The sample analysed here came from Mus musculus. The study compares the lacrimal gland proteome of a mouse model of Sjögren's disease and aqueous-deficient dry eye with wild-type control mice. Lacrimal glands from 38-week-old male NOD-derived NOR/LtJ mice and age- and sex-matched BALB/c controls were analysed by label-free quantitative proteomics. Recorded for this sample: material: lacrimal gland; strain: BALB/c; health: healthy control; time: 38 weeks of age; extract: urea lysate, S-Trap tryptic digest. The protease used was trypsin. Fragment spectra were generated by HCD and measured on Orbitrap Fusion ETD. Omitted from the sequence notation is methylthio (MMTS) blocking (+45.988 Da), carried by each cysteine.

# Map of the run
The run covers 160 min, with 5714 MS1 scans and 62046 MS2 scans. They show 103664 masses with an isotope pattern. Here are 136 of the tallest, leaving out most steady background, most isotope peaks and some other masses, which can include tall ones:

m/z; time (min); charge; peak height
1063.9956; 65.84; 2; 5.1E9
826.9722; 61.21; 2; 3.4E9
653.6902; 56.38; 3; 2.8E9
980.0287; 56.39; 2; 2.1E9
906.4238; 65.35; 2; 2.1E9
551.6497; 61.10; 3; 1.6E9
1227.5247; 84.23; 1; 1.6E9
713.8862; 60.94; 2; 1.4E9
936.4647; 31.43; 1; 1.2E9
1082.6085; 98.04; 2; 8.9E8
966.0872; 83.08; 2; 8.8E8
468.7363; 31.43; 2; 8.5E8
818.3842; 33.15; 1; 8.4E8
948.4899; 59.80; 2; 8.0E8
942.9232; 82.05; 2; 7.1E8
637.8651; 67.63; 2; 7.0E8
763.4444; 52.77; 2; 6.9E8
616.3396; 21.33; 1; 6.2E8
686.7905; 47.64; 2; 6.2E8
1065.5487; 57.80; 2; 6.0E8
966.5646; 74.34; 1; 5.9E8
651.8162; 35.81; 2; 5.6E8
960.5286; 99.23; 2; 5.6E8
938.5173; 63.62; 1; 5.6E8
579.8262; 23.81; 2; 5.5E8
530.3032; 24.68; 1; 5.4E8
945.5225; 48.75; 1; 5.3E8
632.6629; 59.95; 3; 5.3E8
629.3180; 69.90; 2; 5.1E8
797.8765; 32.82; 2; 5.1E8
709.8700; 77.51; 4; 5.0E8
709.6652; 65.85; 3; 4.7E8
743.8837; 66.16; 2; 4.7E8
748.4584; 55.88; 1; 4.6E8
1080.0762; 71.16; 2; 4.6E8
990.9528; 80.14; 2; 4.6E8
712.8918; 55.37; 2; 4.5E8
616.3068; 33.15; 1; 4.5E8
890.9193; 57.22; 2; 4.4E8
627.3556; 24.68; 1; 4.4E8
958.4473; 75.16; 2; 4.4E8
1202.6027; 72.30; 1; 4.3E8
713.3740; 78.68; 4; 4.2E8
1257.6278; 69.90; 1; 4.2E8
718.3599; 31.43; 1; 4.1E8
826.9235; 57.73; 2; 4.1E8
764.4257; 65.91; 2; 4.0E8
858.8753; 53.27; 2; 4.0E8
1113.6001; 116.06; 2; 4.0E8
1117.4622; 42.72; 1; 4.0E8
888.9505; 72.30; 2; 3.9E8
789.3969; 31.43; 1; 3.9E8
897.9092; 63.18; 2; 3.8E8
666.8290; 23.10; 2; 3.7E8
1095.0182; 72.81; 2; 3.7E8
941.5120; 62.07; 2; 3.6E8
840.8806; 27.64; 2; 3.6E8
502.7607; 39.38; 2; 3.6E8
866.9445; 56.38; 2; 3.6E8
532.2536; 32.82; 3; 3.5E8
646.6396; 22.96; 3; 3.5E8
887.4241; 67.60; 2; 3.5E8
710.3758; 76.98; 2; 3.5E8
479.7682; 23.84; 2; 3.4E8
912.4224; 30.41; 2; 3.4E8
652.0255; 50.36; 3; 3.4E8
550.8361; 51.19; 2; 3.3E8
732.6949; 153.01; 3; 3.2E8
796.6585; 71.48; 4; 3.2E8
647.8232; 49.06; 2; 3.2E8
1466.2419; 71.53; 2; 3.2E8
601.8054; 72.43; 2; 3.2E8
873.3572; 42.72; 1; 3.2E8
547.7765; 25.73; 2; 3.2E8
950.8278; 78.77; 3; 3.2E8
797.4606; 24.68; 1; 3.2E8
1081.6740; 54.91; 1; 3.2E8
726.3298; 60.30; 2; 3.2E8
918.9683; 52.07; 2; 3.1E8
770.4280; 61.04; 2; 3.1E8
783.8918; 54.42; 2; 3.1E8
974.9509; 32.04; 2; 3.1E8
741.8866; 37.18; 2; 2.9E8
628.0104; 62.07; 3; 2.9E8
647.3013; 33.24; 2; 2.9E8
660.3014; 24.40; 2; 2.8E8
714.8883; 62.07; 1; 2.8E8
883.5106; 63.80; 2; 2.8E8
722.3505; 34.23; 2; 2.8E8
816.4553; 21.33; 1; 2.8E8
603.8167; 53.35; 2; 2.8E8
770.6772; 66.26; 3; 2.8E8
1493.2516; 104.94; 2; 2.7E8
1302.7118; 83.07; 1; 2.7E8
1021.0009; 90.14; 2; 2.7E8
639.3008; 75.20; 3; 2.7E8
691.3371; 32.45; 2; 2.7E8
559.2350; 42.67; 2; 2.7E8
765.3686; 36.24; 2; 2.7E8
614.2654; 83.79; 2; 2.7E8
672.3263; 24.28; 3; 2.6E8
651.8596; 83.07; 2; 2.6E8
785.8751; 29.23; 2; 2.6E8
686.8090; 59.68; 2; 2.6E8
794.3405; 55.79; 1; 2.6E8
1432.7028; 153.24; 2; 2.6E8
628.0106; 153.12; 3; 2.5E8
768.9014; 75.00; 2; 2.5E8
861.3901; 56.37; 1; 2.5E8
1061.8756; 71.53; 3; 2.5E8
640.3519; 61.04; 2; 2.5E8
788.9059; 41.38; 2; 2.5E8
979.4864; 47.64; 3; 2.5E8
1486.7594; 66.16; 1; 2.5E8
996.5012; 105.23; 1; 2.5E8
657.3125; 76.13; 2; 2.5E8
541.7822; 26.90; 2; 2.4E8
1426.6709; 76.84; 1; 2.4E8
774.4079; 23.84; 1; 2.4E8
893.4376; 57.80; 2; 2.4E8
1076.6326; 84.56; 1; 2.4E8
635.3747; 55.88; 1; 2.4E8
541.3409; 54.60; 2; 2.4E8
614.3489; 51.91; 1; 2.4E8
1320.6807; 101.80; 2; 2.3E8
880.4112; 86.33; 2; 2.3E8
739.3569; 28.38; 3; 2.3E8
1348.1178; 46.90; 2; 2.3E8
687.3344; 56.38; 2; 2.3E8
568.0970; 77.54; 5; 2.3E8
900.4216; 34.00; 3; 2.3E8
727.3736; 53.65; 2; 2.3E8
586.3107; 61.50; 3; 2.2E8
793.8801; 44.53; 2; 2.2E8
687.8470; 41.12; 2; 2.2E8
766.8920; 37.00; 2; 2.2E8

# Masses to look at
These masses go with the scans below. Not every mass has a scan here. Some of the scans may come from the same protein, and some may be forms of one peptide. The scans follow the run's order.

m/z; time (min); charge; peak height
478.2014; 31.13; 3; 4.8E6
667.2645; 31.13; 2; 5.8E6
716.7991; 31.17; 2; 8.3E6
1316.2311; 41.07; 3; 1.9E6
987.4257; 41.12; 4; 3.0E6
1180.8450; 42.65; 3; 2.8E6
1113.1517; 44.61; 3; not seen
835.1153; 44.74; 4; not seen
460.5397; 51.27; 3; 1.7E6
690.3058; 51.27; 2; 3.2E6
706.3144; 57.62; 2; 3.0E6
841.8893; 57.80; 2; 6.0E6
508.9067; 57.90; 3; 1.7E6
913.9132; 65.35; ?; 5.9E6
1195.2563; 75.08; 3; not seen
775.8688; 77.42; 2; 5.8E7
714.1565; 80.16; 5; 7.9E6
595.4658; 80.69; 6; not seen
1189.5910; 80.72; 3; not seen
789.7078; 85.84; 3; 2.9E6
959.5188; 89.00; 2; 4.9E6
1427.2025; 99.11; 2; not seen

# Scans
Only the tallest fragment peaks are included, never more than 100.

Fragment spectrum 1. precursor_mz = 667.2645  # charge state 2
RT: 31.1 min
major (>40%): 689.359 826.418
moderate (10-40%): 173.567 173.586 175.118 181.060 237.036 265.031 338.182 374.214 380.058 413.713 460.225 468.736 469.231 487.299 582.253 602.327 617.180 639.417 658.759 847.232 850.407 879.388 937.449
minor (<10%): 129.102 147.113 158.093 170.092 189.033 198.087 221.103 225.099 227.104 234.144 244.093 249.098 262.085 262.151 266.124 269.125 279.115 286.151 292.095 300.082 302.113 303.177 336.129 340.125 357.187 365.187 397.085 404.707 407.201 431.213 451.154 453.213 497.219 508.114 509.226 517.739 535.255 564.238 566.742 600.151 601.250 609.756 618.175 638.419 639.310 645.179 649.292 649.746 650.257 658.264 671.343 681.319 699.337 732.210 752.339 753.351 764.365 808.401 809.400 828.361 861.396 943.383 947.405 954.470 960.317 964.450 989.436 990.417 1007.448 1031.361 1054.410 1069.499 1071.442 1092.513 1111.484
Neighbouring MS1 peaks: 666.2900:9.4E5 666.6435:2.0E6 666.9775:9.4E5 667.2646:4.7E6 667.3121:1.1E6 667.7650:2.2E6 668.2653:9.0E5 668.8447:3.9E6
Interpreted peaks: [(175.118, "y1"), (303.177, "y2"), (374.214, "y3"), (487.299, "y4"), (602.327, "y5"), (689.359, "y6"), (826.418, "y7"), (413.713, "y7++"), (954.470, "y8"), (1069.499, "y9"), (535.255, "y9++"), (609.756, "y10++"), (265.031, "b2"), (380.058, "b3"), (508.114, "b4"), (645.179, "b5"), (732.210, "b6"), (847.232, "b7"), (960.317, "b8"), (1031.361, "b9"), (158.093, "y1-NH3"), (286.151, "y2-NH3"), (357.187, "y3-NH3"), (671.343, "y6-H2O"), (808.401, "y7-H2O"), (809.400, "y7-NH3"), (404.707, "y7-H2O++"), (937.449, "y8-NH3"), (468.736, "y8-H2O++"), (469.231, "y8-NH3++"), (237.036, "a2"), (617.180, "a5"), (658.264, "p-H2O++"), (658.759, "p-NH3++"), (225.099, "internal HS"), (244.093, "internal DQ"), (266.124, "internal QH"), (340.125, "internal HSD"), (453.213, "internal HSDI")]
Sequence: DCDQHSDIAQR [99%]
Protein: Endoplasmic reticulum resident protein 44 (Erp44, Q9D1Q6)

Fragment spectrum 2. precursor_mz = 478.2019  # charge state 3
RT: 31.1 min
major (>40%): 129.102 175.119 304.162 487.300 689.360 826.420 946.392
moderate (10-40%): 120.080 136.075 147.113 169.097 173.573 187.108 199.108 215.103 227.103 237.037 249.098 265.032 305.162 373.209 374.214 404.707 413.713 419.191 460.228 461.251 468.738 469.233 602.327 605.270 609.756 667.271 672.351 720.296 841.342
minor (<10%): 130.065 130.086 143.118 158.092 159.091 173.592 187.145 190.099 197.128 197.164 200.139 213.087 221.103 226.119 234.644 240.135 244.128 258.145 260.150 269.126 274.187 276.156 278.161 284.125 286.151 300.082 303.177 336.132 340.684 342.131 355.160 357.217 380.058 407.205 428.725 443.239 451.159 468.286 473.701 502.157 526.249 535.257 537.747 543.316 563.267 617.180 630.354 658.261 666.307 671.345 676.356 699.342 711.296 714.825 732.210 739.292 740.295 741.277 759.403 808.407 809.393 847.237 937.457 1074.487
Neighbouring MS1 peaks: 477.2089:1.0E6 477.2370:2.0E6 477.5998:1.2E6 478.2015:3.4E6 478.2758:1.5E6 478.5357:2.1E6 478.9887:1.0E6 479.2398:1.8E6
Relative to scan 1, the neutral mass is about 99.07 Da heavier. The two peak together, so the shorter may have broken off the longer in the ion source. Recurring here: that scan's y3, y4, y5, y6, y7, y7++, y9++ and y10++.
Interpreted peaks: [(175.119, "y1"), (303.177, "y2"), (374.214, "y3"), (487.300, "y4"), (602.327, "y5"), (689.360, "y6"), (826.420, "y7"), (413.713, "y7++"), (535.257, "y9++"), (609.756, "y10++"), (667.271, "y11++"), (215.103, "b2"), (158.092, "y1-NH3"), (286.151, "y2-NH3"), (671.345, "y6-H2O"), (808.407, "y7-H2O"), (809.393, "y7-NH3"), (404.707, "y7-H2O++"), (937.457, "y8-NH3"), (468.738, "y8-H2O++"), (469.233, "y8-NH3++"), (526.249, "y9-H2O++"), (658.261, "y11-H2O++"), (187.108, "a2"), (380.058, "internal DCD")]
Sequence: VDCDQHSDIAQR [99%]
Protein: Endoplasmic reticulum resident protein 44 (Erp44, Q9D1Q6)
Likely co-fragmented peptide: KIKDPDAAKPEDWDER (4+), giving y2 304.162, y3 419.191, y4 605.270, y5 720.296, y7 946.392, y8 1074.487

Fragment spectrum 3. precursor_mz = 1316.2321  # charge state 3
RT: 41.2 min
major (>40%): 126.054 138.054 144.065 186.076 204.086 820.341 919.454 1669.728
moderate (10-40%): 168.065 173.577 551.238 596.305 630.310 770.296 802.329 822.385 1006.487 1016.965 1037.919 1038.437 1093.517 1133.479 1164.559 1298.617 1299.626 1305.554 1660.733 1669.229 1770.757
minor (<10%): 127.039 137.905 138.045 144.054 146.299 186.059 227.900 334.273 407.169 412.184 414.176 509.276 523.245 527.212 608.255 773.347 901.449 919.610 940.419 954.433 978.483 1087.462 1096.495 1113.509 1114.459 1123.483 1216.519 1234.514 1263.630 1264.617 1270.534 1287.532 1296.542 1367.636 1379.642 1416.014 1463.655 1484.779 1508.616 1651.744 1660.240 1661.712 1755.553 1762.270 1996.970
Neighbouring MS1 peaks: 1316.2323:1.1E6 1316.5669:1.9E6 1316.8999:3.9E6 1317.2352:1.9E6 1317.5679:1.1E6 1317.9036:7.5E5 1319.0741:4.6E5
Interpreted peaks: [(509.276, "y4"), (596.305, "y5"), (919.454, "y8"), (1006.487, "y9"), (1093.517, "y10"), (1164.559, "y11"), (1263.630, "y12"), (1016.965, "y19++"), (414.176, "b3"), (551.238, "b4"), (608.255, "b5"), (820.341, "b7"), (1133.479, "b10"), (1234.514, "b11"), (1305.554, "b12"), (1037.919, "b19++"), (1087.462, "b20++"), (901.449, "y8-H2O"), (802.329, "b7-H2O"), (1216.519, "b11-H2O"), (1287.532, "b12-H2O"), (1114.459, "b21-NH3++"), (523.245, "a4"), (138.054, "HexNAc fragment oxonium"), (144.065, "HexNAc fragment oxonium"), (168.065, "HexNAc-2H2O oxonium"), (186.076, "HexNAc-H2O oxonium"), (204.086, "HexNAc oxonium"), (1669.229, "Y0++"), (1770.757, "Y1++"), (407.169, "internal HGPD"), (412.184, "internal PGEQ"), (527.212, "internal PGEQD"), (1669.728, "Y0++ isotope")]
Sequence: EFHHGPDPTDTAPGEQDQDVASSPPESSFQK with O-linked sugar of composition HexNAc3 (+609.238 Da) (unlocalised) [90%]
Protein: Endoplasmic reticulum resident protein 44 (Erp44, Q9D1Q6)

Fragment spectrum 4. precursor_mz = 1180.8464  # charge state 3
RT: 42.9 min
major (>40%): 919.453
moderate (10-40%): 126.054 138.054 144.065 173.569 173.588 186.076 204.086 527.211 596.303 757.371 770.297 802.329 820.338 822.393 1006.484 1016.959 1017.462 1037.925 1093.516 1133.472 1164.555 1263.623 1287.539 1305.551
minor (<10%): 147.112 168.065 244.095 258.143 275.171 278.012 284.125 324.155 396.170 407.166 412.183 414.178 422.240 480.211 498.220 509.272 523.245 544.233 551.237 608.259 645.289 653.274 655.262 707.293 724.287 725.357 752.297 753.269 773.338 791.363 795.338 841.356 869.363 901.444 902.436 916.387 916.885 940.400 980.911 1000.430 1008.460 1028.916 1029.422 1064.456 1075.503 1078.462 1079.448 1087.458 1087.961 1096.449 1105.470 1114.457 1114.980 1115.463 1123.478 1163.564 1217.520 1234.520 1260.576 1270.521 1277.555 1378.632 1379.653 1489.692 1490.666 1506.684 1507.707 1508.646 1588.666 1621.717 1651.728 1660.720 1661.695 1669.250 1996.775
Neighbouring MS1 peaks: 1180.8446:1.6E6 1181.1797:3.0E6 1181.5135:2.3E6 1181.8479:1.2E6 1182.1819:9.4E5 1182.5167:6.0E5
Interpreted peaks: no assignments
Sequence: no confident match

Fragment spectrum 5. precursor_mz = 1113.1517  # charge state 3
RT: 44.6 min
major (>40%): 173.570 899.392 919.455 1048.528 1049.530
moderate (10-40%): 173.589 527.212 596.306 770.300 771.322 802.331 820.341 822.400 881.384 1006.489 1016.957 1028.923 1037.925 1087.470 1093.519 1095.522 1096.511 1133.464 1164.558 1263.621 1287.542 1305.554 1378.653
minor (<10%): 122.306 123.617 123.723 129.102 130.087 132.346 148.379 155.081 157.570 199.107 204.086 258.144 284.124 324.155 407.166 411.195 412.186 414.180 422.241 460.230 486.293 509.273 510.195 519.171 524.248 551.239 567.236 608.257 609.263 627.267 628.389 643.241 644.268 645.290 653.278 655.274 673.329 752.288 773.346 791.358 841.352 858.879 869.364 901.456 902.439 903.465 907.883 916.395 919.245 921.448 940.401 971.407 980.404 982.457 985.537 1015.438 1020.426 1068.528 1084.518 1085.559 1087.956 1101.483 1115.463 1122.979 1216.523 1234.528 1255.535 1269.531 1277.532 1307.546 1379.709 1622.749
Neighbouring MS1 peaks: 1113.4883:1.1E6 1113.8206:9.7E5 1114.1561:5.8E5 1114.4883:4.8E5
Interpreted peaks: [(422.241, "y3"), (509.273, "y4"), (596.306, "y5"), (822.400, "y7"), (919.455, "y8"), (460.230, "y8++"), (1006.489, "y9"), (1093.519, "y10"), (1164.558, "y11"), (1263.621, "y12"), (1378.653, "y13"), (1016.957, "y19++"), (414.180, "b3"), (551.239, "b4"), (608.257, "b5"), (820.341, "b7"), (1133.464, "b10"), (567.236, "b10++"), (1234.528, "b11"), (1305.554, "b12"), (653.278, "b12++"), (858.879, "b16++"), (916.395, "b17++"), (980.404, "b18++"), (1037.925, "b19++"), (1087.470, "b20++"), (1122.979, "b21++"), (129.102, "y1-H2O"), (130.087, "y1-NH3"), (258.144, "y2-NH3"), (901.456, "y8-H2O"), (902.439, "y8-NH3"), (802.331, "b7-H2O"), (899.392, "b8-H2O"), (1115.463, "b10-H2O"), (1216.523, "b11-H2O"), (1287.542, "b12-H2O"), (644.268, "b12-H2O++"), (971.407, "b18-H2O++"), (1028.923, "b19-H2O++"), (155.081, "internal GP"), (199.107, "internal PT"), (284.124, "internal PGE"), (324.155, "internal PPE"), (407.166, "internal HGPD"), (412.186, "internal PGEQ"), (527.212, "internal PGEQD"), (627.267, "internal PDPTDT"), (645.290, "internal PPESSF"), (655.274, "internal PGEQDQ")]
Sequence: EFHHGPDPTDTAPGEQDQDVASSPPESSFQK [99%]
Protein: Endoplasmic reticulum resident protein 44 (Erp44, Q9D1Q6)

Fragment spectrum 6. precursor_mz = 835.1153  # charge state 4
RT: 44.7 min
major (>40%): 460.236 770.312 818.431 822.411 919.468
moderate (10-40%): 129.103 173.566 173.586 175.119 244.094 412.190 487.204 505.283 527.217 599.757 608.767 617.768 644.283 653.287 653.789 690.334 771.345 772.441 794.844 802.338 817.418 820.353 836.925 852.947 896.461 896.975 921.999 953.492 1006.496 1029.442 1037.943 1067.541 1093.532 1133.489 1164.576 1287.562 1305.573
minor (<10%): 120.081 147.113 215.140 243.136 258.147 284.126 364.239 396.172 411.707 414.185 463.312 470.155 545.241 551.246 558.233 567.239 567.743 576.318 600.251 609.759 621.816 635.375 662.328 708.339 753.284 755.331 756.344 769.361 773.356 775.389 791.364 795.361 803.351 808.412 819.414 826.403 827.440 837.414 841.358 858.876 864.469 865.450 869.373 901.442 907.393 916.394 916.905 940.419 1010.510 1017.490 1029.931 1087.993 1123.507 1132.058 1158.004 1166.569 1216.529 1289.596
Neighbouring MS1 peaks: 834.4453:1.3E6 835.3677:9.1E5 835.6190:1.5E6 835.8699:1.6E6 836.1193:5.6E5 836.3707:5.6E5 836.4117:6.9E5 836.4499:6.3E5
Same neutral mass as scan 5, at another charge and at about the same time. Recurring here: that scan's b17++, b19++, y7, y8, y8++, y9, y10 and y11.
Interpreted peaks: [(147.113, "y1"), (822.411, "y7"), (411.707, "y7++"), (919.468, "y8"), (460.236, "y8++"), (1006.496, "y9"), (1093.532, "y10"), (1164.576, "y11"), (414.185, "b3"), (551.246, "b4"), (820.353, "b7"), (1133.489, "b10"), (567.239, "b10++"), (617.768, "b11++"), (1305.573, "b12"), (653.287, "b12++"), (794.844, "b15++"), (858.876, "b16++"), (916.394, "b17++"), (1037.943, "b19++"), (129.103, "y1-H2O"), (258.147, "y2-NH3"), (708.339, "y6-NH3"), (901.442, "y8-H2O"), (396.172, "b3-H2O"), (802.338, "b7-H2O"), (558.233, "b10-H2O++"), (1216.529, "b11-H2O"), (608.767, "b11-H2O++"), (1287.562, "b12-H2O"), (644.283, "b12-H2O++"), (907.393, "b17-H2O++"), (1029.442, "b19-NH3++"), (1158.004, "b22-NH3++"), (284.126, "internal PGE"), (412.190, "internal PGEQ"), (527.217, "internal PGEQD"), (120.081, "F immonium"), (567.743, "b10++ isotope"), (653.789, "b12++ isotope")]
Sequence: EFHHGPDPTDTAPGEQDQDVASSPPESSFQK [99%]
Protein: Endoplasmic reticulum resident protein 44 (Erp44, Q9D1Q6)

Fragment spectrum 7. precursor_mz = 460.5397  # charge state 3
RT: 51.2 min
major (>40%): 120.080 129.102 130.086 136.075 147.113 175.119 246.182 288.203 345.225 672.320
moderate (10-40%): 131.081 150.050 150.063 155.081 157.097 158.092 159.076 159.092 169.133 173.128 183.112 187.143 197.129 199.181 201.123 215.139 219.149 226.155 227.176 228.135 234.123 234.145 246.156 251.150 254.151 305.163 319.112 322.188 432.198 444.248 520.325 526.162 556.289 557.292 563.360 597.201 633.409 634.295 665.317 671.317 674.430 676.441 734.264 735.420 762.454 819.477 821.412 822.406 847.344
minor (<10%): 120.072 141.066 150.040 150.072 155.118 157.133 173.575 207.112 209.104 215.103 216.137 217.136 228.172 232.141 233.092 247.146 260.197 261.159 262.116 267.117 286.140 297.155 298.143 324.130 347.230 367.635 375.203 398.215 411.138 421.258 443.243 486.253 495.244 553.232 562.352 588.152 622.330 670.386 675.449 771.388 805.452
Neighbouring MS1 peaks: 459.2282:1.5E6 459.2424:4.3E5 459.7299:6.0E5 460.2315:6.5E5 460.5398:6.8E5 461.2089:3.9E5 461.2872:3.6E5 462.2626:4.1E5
Interpreted peaks: [(147.113, "y1"), (411.138, "y3"), (526.162, "y4"), (597.201, "y5"), (734.264, "y6"), (367.635, "y6++"), (847.344, "y7"), (159.076, "b2"), (129.102, "y1-H2O"), (130.086, "y1-NH3"), (141.066, "b2-H2O"), (254.151, "b3-H2O"), (131.081, "a2"), (120.080, "F immonium")]
Sequence: GTINFLHADCDK [99%]
Protein: Endoplasmic reticulum resident protein 44 (Erp44, Q9D1Q6)

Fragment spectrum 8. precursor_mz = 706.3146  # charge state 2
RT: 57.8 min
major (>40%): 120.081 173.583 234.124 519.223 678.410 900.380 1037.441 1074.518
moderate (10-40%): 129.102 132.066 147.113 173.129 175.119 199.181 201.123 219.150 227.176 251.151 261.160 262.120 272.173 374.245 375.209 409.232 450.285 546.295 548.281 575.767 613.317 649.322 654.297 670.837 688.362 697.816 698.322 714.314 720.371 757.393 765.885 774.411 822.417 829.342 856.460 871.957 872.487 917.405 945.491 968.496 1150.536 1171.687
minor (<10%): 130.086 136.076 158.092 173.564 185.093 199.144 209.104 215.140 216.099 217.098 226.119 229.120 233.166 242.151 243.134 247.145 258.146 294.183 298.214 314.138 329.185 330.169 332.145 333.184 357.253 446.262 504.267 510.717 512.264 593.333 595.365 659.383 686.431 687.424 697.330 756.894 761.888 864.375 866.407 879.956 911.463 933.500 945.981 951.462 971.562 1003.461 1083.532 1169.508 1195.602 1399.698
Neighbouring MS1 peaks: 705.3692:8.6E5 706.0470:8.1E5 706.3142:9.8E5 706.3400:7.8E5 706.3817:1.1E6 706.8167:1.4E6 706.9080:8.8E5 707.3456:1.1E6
Interpreted peaks: [(175.119, "y1"), (450.285, "y3"), (714.314, "y5"), (829.342, "y6"), (900.380, "y7"), (1037.441, "y8"), (519.223, "y8++"), (1150.536, "y9"), (575.767, "y9++"), (262.120, "b2"), (375.209, "b3"), (512.264, "b4"), (698.322, "b6"), (158.092, "y1-NH3"), (548.281, "y4-NH3"), (510.717, "y8-NH3++"), (234.124, "a2"), (697.330, "p-H2O++"), (697.816, "p-NH3++"), (209.104, "internal HA"), (251.151, "internal LH"), (120.081, "F immonium")]
Sequence: NFLHADCDKFR [99%]
Protein: Endoplasmic reticulum resident protein 44 (Erp44, Q9D1Q6)

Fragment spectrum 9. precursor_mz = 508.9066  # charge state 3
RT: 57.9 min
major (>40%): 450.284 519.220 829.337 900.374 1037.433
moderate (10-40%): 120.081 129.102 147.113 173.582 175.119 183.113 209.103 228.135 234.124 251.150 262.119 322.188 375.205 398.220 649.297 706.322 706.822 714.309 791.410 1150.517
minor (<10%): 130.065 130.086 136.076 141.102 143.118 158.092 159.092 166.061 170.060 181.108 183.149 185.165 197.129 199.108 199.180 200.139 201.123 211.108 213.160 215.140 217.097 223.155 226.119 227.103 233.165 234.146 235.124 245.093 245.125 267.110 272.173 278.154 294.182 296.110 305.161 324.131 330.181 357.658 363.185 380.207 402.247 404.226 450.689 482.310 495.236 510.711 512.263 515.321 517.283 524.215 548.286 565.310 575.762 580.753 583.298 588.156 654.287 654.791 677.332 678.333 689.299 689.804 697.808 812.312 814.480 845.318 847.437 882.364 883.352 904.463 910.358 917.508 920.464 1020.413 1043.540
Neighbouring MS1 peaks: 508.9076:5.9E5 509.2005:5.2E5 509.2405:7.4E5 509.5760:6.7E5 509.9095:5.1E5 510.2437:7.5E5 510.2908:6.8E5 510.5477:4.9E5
Against scan 8, the neutral mass is about 113.08 Da heavier. Recurring here: that scan's y3, y5, y6, y7, y8, y8++, y9 and y9++. Moved by the same mass: scan 8's b2 to 375.205 (b3 here).
Interpreted peaks: [(175.119, "y1"), (322.188, "y2"), (450.284, "y3"), (565.310, "y4"), (714.309, "y5"), (357.658, "y5++"), (829.337, "y6"), (900.374, "y7"), (450.689, "y7++"), (1037.433, "y8"), (519.220, "y8++"), (1150.517, "y9"), (575.762, "y9++"), (649.297, "y10++"), (706.322, "y11++"), (228.135, "b2"), (375.205, "b3"), (158.092, "y1-NH3"), (305.161, "y2-NH3"), (548.286, "y4-NH3"), (812.312, "y6-NH3"), (882.364, "y7-H2O"), (883.352, "y7-NH3"), (1020.413, "y8-NH3"), (510.711, "y8-NH3++"), (697.808, "y11-NH3++"), (211.108, "b2-NH3"), (200.139, "a2"), (181.108, "internal HA-CO"), (209.103, "internal HA"), (223.155, "internal LH-CO"), (234.124, "internal NF-CO"), (251.150, "internal LH"), (262.119, "internal NF"), (324.131, "internal HAD"), (398.220, "internal FLH"), (512.263, "internal NFLH"), (120.081, "F immonium"), (706.822, "y11++ isotope")]
Sequence: INFLHADCDKFR [99%]
Protein: Endoplasmic reticulum resident protein 44 (Erp44, Q9D1Q6)

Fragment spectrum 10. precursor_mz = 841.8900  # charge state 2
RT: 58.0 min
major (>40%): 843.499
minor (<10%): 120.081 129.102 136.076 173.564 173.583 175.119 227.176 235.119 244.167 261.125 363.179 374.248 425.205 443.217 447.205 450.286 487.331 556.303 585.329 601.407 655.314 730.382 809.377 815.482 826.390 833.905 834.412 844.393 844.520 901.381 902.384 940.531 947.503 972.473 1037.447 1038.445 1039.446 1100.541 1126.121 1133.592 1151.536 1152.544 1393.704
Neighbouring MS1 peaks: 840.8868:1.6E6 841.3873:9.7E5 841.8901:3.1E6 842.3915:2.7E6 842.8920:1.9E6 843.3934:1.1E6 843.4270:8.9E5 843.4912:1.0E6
Compared with scan 9, this peptide measures about 158.07 Da heavier. The peaks in common include that scan's y1, y3 and y8.
Interpreted peaks: [(175.119, "y1"), (450.286, "y3"), (1037.447, "y8"), (244.167, "a3"), (120.081, "F immonium")]
Sequence: GTINFLHADCDKFR [60%]
Protein: Endoplasmic reticulum resident protein 44 (Erp44, Q9D1Q6), if the peptide is right

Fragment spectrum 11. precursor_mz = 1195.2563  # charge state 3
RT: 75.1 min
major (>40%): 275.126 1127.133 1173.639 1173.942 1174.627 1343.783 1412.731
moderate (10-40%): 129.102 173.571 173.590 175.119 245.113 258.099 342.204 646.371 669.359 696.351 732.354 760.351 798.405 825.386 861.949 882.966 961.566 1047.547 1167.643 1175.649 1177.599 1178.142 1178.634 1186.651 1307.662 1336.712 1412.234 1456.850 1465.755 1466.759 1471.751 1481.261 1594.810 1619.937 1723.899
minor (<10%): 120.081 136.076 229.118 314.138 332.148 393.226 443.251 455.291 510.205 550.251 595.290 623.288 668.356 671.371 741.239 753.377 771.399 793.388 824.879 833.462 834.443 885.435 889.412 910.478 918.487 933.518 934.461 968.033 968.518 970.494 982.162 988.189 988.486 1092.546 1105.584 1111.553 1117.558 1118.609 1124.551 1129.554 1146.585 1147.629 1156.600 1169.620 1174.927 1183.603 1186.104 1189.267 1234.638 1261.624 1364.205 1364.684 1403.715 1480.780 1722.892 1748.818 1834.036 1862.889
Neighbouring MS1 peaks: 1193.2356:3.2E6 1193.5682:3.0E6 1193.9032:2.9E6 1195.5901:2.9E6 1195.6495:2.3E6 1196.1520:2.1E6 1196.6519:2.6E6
Interpreted peaks: [(175.119, "y1"), (393.226, "y3"), (833.462, "y7"), (961.566, "y8"), (1173.639, "y10"), (1336.712, "y11"), (1465.755, "y12"), (1594.810, "y13"), (1722.892, "y14"), (861.949, "y14++"), (918.487, "y15++"), (968.033, "y16++"), (1412.234, "y24++"), (1480.780, "y25++"), (510.205, "b4"), (623.288, "b5"), (760.351, "b6"), (970.494, "b8"), (1117.558, "b9"), (824.879, "b14++"), (1156.600, "y10-NH3"), (1403.715, "y24-NH3++"), (1471.751, "y25-H2O++"), (696.351, "b6-CH4SO"), (732.354, "a6"), (1189.267, "p-NH3+++"), (550.251, "internal KEEY"), (120.081, "F immonium"), (136.076, "Y immonium"), (825.386, "b14++ isotope"), (1412.731, "y24++ isotope"), (1466.759, "y12 isotope"), (1723.899, "y14 isotope")]
Sequence: FSQM[+15.9949]LHPIFEEASDVIKEEYPDKNQVVFAR picked at isotope +1 [99%]
Protein: Endoplasmic reticulum resident protein 44 (Erp44, Q9D1Q6)

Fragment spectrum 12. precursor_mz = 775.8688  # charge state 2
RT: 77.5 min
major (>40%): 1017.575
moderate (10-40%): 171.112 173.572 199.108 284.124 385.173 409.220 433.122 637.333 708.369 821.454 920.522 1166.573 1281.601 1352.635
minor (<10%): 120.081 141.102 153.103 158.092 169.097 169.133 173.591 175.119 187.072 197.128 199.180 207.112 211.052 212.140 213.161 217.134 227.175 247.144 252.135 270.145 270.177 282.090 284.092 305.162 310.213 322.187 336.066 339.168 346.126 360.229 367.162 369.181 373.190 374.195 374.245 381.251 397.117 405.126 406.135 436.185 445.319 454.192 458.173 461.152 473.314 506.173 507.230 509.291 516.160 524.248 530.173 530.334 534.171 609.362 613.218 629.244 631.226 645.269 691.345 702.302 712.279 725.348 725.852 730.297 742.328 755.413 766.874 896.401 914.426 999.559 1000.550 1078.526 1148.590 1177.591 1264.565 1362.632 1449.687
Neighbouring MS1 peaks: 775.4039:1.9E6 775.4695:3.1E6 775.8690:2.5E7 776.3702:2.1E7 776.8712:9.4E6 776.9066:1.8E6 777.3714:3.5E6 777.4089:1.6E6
Interpreted peaks: [(175.119, "y1"), (322.187, "y2"), (409.220, "y3"), (524.248, "y4"), (637.333, "y5"), (708.369, "y6"), (821.454, "y7"), (920.522, "y8"), (1017.575, "y9"), (509.291, "y9++"), (1166.573, "y10"), (1281.601, "y11"), (1352.635, "y12"), (1449.687, "y13"), (725.348, "y13++"), (199.108, "b2"), (270.145, "b3"), (385.173, "b4"), (534.171, "b5"), (631.226, "b6"), (730.297, "b7"), (158.092, "y1-NH3"), (305.162, "y2-NH3"), (691.345, "y6-NH3"), (999.559, "y9-H2O"), (1000.550, "y9-NH3"), (1264.565, "y11-NH3"), (252.135, "b3-H2O"), (367.162, "b4-H2O"), (516.160, "b5-H2O"), (613.218, "b6-H2O"), (712.279, "b7-H2O"), (896.401, "b9-H2O"), (171.112, "a2"), (506.173, "a5"), (702.302, "a7"), (766.874, "p-H2O++"), (141.102, "internal PA-CO"), (169.097, "internal PA"), (169.133, "internal PV-CO"), (187.072, "internal AD"), (197.128, "internal PV"), (213.161, "internal VI"), (284.124, "internal PAD"), (310.213, "internal PVI"), (336.066, "internal ADC"), (346.126, "internal CPV"), (381.251, "internal PVIA"), (433.122, "internal PADC"), (461.152, "internal DCPV"), (530.173, "internal PADCP"), (609.362, "internal PVIAID"), (629.244, "internal PADCPV"), (120.081, "F immonium"), (725.852, "y13++ isotope")]
Sequence: TPADCPVIAIDSFR [99%]
Protein: Endoplasmic reticulum resident protein 44 (Erp44, Q9D1Q6)

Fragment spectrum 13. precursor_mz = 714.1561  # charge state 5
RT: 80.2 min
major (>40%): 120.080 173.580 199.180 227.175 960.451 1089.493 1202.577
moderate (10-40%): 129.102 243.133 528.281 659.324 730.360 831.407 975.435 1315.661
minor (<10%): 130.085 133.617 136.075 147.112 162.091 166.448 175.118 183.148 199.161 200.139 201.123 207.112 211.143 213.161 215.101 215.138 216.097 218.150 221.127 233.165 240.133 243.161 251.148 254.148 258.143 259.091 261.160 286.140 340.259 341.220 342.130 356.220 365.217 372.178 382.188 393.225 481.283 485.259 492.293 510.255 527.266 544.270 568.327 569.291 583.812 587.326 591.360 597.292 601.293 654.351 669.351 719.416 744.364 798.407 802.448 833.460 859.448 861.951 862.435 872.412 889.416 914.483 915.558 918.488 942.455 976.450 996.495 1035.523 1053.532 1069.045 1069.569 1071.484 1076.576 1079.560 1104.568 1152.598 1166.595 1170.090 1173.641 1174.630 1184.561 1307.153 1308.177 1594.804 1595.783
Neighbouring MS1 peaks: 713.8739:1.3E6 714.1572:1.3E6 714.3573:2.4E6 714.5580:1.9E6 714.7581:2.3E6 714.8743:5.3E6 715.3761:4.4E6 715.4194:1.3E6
Interpreted peaks: [(175.118, "y1"), (393.225, "y3"), (492.293, "y4"), (591.360, "y5"), (719.416, "y6"), (833.460, "y7"), (481.283, "y8++"), (1076.576, "y9"), (1173.641, "y10"), (587.326, "y10++"), (1594.804, "y13"), (861.951, "y14++"), (918.488, "y15++"), (1069.045, "y18++"), (1104.568, "y19++"), (1307.153, "y22++"), (744.364, "b6"), (207.112, "a2"), (120.080, "F immonium"), (136.075, "Y immonium")]
Sequence: FSQMLHPIFEEASDVIKEEYPDKNQVVFAR [99%]
Protein: Endoplasmic reticulum resident protein 44 (Erp44, Q9D1Q6)
Likely co-fragmented peptide: ILLEETAMYFAK (2+), giving y1 147.112, y2 218.150, b2 227.175, b3 340.259, y3 365.217, y4 528.281, y5 659.324, y6 730.360, y7 831.407, y8 960.451, y9 1089.493, y10 1202.577, y11 1315.661

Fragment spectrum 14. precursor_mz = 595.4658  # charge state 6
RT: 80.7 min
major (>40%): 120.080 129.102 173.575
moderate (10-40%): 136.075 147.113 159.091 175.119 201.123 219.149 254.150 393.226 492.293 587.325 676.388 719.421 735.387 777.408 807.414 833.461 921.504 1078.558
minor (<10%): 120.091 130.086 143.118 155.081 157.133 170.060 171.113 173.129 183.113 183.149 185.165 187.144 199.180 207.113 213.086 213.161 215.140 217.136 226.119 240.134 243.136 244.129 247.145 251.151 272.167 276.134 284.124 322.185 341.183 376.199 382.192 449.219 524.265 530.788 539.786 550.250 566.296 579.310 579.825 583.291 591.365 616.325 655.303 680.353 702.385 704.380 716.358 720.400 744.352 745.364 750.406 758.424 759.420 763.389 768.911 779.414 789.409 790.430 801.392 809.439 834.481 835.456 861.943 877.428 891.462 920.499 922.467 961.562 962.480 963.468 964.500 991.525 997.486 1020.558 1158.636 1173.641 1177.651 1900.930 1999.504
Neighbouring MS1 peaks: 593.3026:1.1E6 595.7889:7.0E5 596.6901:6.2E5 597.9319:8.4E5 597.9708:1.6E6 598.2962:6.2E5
Interpreted peaks: [(175.119, "y1"), (393.226, "y3"), (492.293, "y4"), (591.365, "y5"), (719.421, "y6"), (833.461, "y7"), (961.562, "y8"), (1173.641, "y10"), (587.325, "y10++"), (861.943, "y14++"), (744.352, "b6"), (376.199, "y3-NH3"), (207.113, "a2"), (716.358, "a6"), (341.183, "internal PDK"), (382.192, "internal MLH"), (550.250, "internal KEEY"), (120.080, "F immonium"), (136.075, "Y immonium")]
Sequence: FSQMLHPIFEEASDVIKEEYPDKNQVVFAR picked at isotope +1 [90%]
Protein: Endoplasmic reticulum resident protein 44 (Erp44, Q9D1Q6)

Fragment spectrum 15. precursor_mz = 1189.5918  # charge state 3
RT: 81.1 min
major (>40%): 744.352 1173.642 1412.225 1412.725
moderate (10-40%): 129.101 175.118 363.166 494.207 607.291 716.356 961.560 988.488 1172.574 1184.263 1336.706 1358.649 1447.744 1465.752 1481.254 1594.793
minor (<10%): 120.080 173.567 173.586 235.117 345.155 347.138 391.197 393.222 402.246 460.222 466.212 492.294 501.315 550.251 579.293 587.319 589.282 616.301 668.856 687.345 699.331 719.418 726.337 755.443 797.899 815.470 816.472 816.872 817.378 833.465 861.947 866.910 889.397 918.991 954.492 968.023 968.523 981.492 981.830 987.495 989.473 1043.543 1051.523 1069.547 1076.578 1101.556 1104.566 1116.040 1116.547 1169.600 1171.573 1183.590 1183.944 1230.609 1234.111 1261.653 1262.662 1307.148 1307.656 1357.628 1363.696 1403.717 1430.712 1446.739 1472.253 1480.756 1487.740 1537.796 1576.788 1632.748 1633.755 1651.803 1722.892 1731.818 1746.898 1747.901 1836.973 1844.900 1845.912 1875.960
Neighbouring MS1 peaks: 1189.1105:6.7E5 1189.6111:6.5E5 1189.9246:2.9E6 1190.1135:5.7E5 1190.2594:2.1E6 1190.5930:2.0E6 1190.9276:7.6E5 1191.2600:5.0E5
Same neutral mass as scan 13, in a different charge state. Recurring here: scan 13's y7, y9, y10, y10++, y13, y14++, y19++ and y22++.
Interpreted peaks: [(175.118, "y1"), (393.222, "y3"), (492.294, "y4"), (719.418, "y6"), (833.465, "y7"), (961.560, "y8"), (1076.578, "y9"), (1173.642, "y10"), (587.319, "y10++"), (1336.706, "y11"), (668.856, "y11++"), (1465.752, "y12"), (1594.793, "y13"), (797.899, "y13++"), (1722.892, "y14"), (861.947, "y14++"), (968.023, "y16++"), (1104.566, "y19++"), (1307.148, "y22++"), (1363.696, "y23++"), (1412.225, "y24++"), (1480.756, "y25++"), (363.166, "b3"), (494.207, "b4"), (607.291, "b5"), (744.352, "b6"), (954.492, "b8"), (1101.556, "b9"), (1230.609, "b10"), (1632.748, "b14"), (816.872, "b14++"), (1731.818, "b15"), (1844.900, "b16"), (1051.523, "b18++"), (1116.040, "b19++"), (1447.744, "y12-H2O"), (1576.788, "y13-H2O"), (1403.717, "y24-NH3++"), (1472.253, "y25-NH3++"), (345.155, "b3-H2O"), (589.282, "b5-H2O"), (726.337, "b6-H2O"), (1358.649, "b23-H2O++"), (466.212, "a4"), (579.293, "a5"), (716.356, "a6"), (1183.590, "p-H2O+++"), (347.138, "internal SQM"), (460.222, "internal SQML"), (550.251, "internal KEEY"), (616.301, "internal PIFEE"), (120.080, "F immonium"), (817.378, "b14++ isotope"), (968.523, "y16++ isotope"), (1116.547, "b19++ isotope"), (1307.656, "y22++ isotope"), (1412.725, "y24++ isotope"), (1481.254, "y25++ isotope"), (1633.755, "b14 isotope"), (1845.912, "b16 isotope")]
Sequence: FSQMLHPIFEEASDVIKEEYPDKNQVVFAR [99%]
Protein: Endoplasmic reticulum resident protein 44 (Erp44, Q9D1Q6)

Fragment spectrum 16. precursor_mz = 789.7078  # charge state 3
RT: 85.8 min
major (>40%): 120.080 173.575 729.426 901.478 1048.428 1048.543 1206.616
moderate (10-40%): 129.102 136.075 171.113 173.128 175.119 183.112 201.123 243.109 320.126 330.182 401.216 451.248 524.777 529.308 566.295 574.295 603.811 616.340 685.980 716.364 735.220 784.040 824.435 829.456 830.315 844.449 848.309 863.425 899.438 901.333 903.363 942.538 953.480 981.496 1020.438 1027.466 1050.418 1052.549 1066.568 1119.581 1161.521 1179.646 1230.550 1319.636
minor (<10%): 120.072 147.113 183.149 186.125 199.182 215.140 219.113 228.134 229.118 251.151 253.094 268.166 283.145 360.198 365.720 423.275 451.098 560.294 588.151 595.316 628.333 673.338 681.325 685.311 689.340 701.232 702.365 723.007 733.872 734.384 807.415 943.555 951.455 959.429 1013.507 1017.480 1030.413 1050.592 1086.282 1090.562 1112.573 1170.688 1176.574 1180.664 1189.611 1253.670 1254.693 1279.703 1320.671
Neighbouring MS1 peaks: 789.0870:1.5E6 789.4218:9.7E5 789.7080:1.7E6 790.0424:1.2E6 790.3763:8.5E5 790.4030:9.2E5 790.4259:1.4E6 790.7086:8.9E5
Interpreted peaks: [(175.119, "y1"), (401.216, "y3"), (529.308, "y4"), (616.340, "y5"), (729.426, "y6"), (844.449, "y7"), (901.478, "y8"), (451.248, "y8++"), (1048.543, "y9"), (524.777, "y9++"), (1119.581, "y10"), (560.294, "y10++"), (1206.616, "y11"), (603.811, "y11++"), (1027.466, "y18++"), (685.311, "y18+++"), (723.007, "y19+++"), (201.123, "b2"), (566.295, "b5"), (681.325, "b6"), (830.315, "b7"), (1048.428, "b9"), (1161.521, "b10"), (183.112, "b2-H2O"), (1030.413, "b9-H2O"), (1230.550, "b11-H2O"), (173.128, "a2"), (784.040, "p-NH3+++"), (219.113, "internal AF"), (229.118, "internal DL"), (251.151, "internal LH"), (253.094, "internal HD"), (320.126, "internal FGD"), (451.098, "internal DDCA"), (120.080, "F immonium")]
Sequence: SILHDDCAFLSAFGDLSKPER [99%]
Protein: Endoplasmic reticulum resident protein 44 (Erp44, Q9D1Q6)

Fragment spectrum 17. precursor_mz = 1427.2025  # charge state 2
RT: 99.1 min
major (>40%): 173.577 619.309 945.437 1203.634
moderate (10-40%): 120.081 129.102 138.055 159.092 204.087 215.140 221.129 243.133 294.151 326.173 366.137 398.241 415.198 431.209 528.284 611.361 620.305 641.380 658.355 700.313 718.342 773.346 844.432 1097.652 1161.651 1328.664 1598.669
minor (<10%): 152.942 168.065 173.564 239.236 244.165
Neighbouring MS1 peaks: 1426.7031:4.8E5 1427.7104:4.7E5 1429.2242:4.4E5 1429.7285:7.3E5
Interpreted peaks: [(294.151, "y2"), (431.209, "y3"), (1161.651, "y9"), (243.133, "b2"), (620.305, "b5"), (129.102, "y1-H2O"), (1097.652, "y9-CH4SO"), (326.173, "b3-H2O"), (773.346, "b7-H2O"), (215.140, "a2"), (120.081, "F immonium")]
Sequence: EITFENGEELTEEGLPFLILFHM[+15.9949]K picked at isotope +1 [55%]
Protein: Endoplasmic reticulum resident protein 44 (Erp44, Q9D1Q6), if the peptide is right

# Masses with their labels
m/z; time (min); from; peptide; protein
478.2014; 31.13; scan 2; VDCDQHSDIAQR; Erp44
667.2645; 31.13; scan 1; DCDQHSDIAQR; Erp44
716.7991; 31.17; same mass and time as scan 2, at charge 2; VDCDQHSDIAQR; Erp44
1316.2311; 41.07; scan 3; EFHHGPDPTDTAPGEQDQDVASSPPESSFQK plus O-linked sugar of composition HexNAc3 (+609.238 Da), site not determined; Erp44
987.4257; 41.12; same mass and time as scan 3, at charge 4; EFHHGPDPTDTAPGEQDQDVASSPPESSFQK and O-linked sugar of composition HexNAc3 (+609.238 Da), position not fixed by the fragments; Erp44
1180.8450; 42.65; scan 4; no label; -
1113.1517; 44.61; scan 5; EFHHGPDPTDTAPGEQDQDVASSPPESSFQK; Erp44
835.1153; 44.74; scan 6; EFHHGPDPTDTAPGEQDQDVASSPPESSFQK; Erp44
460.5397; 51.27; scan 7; GTINFLHADCDK; Erp44
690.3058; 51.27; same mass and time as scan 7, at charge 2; GTINFLHADCDK; Erp44
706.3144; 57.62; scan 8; NFLHADCDKFR; Erp44
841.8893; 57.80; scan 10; GTINFLHADCDKFR (uncertain); Erp44, if the peptide is right
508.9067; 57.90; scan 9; INFLHADCDKFR; Erp44
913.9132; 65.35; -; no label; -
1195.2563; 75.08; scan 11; FSQM[+15.9949]LHPIFEEASDVIKEEYPDKNQVVFAR picked at isotope +1; Erp44
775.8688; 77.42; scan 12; TPADCPVIAIDSFR; Erp44
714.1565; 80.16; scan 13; FSQMLHPIFEEASDVIKEEYPDKNQVVFAR; Erp44
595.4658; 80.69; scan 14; FSQMLHPIFEEASDVIKEEYPDKNQVVFAR picked at isotope +1; Erp44
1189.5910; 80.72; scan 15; FSQMLHPIFEEASDVIKEEYPDKNQVVFAR; Erp44
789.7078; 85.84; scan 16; SILHDDCAFLSAFGDLSKPER; Erp44
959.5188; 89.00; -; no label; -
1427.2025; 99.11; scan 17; EITFENGEELTEEGLPFLILFHM[+15.9949]K picked at isotope +1 (uncertain); Erp44, if the peptide is right

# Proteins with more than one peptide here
- Scans 1, 2, 3, 5, 6, 7, 8, 9, 11, 12, 13, 14, 15 and 16: 9 peptides of Endoplasmic reticulum resident protein 44 (Erp44, Q9D1Q6). These scans cover residues 60-101, 183-203, 292-305, 314-327 and 359-389 of its 406 residues. Scans 10 and 17 may belong here too.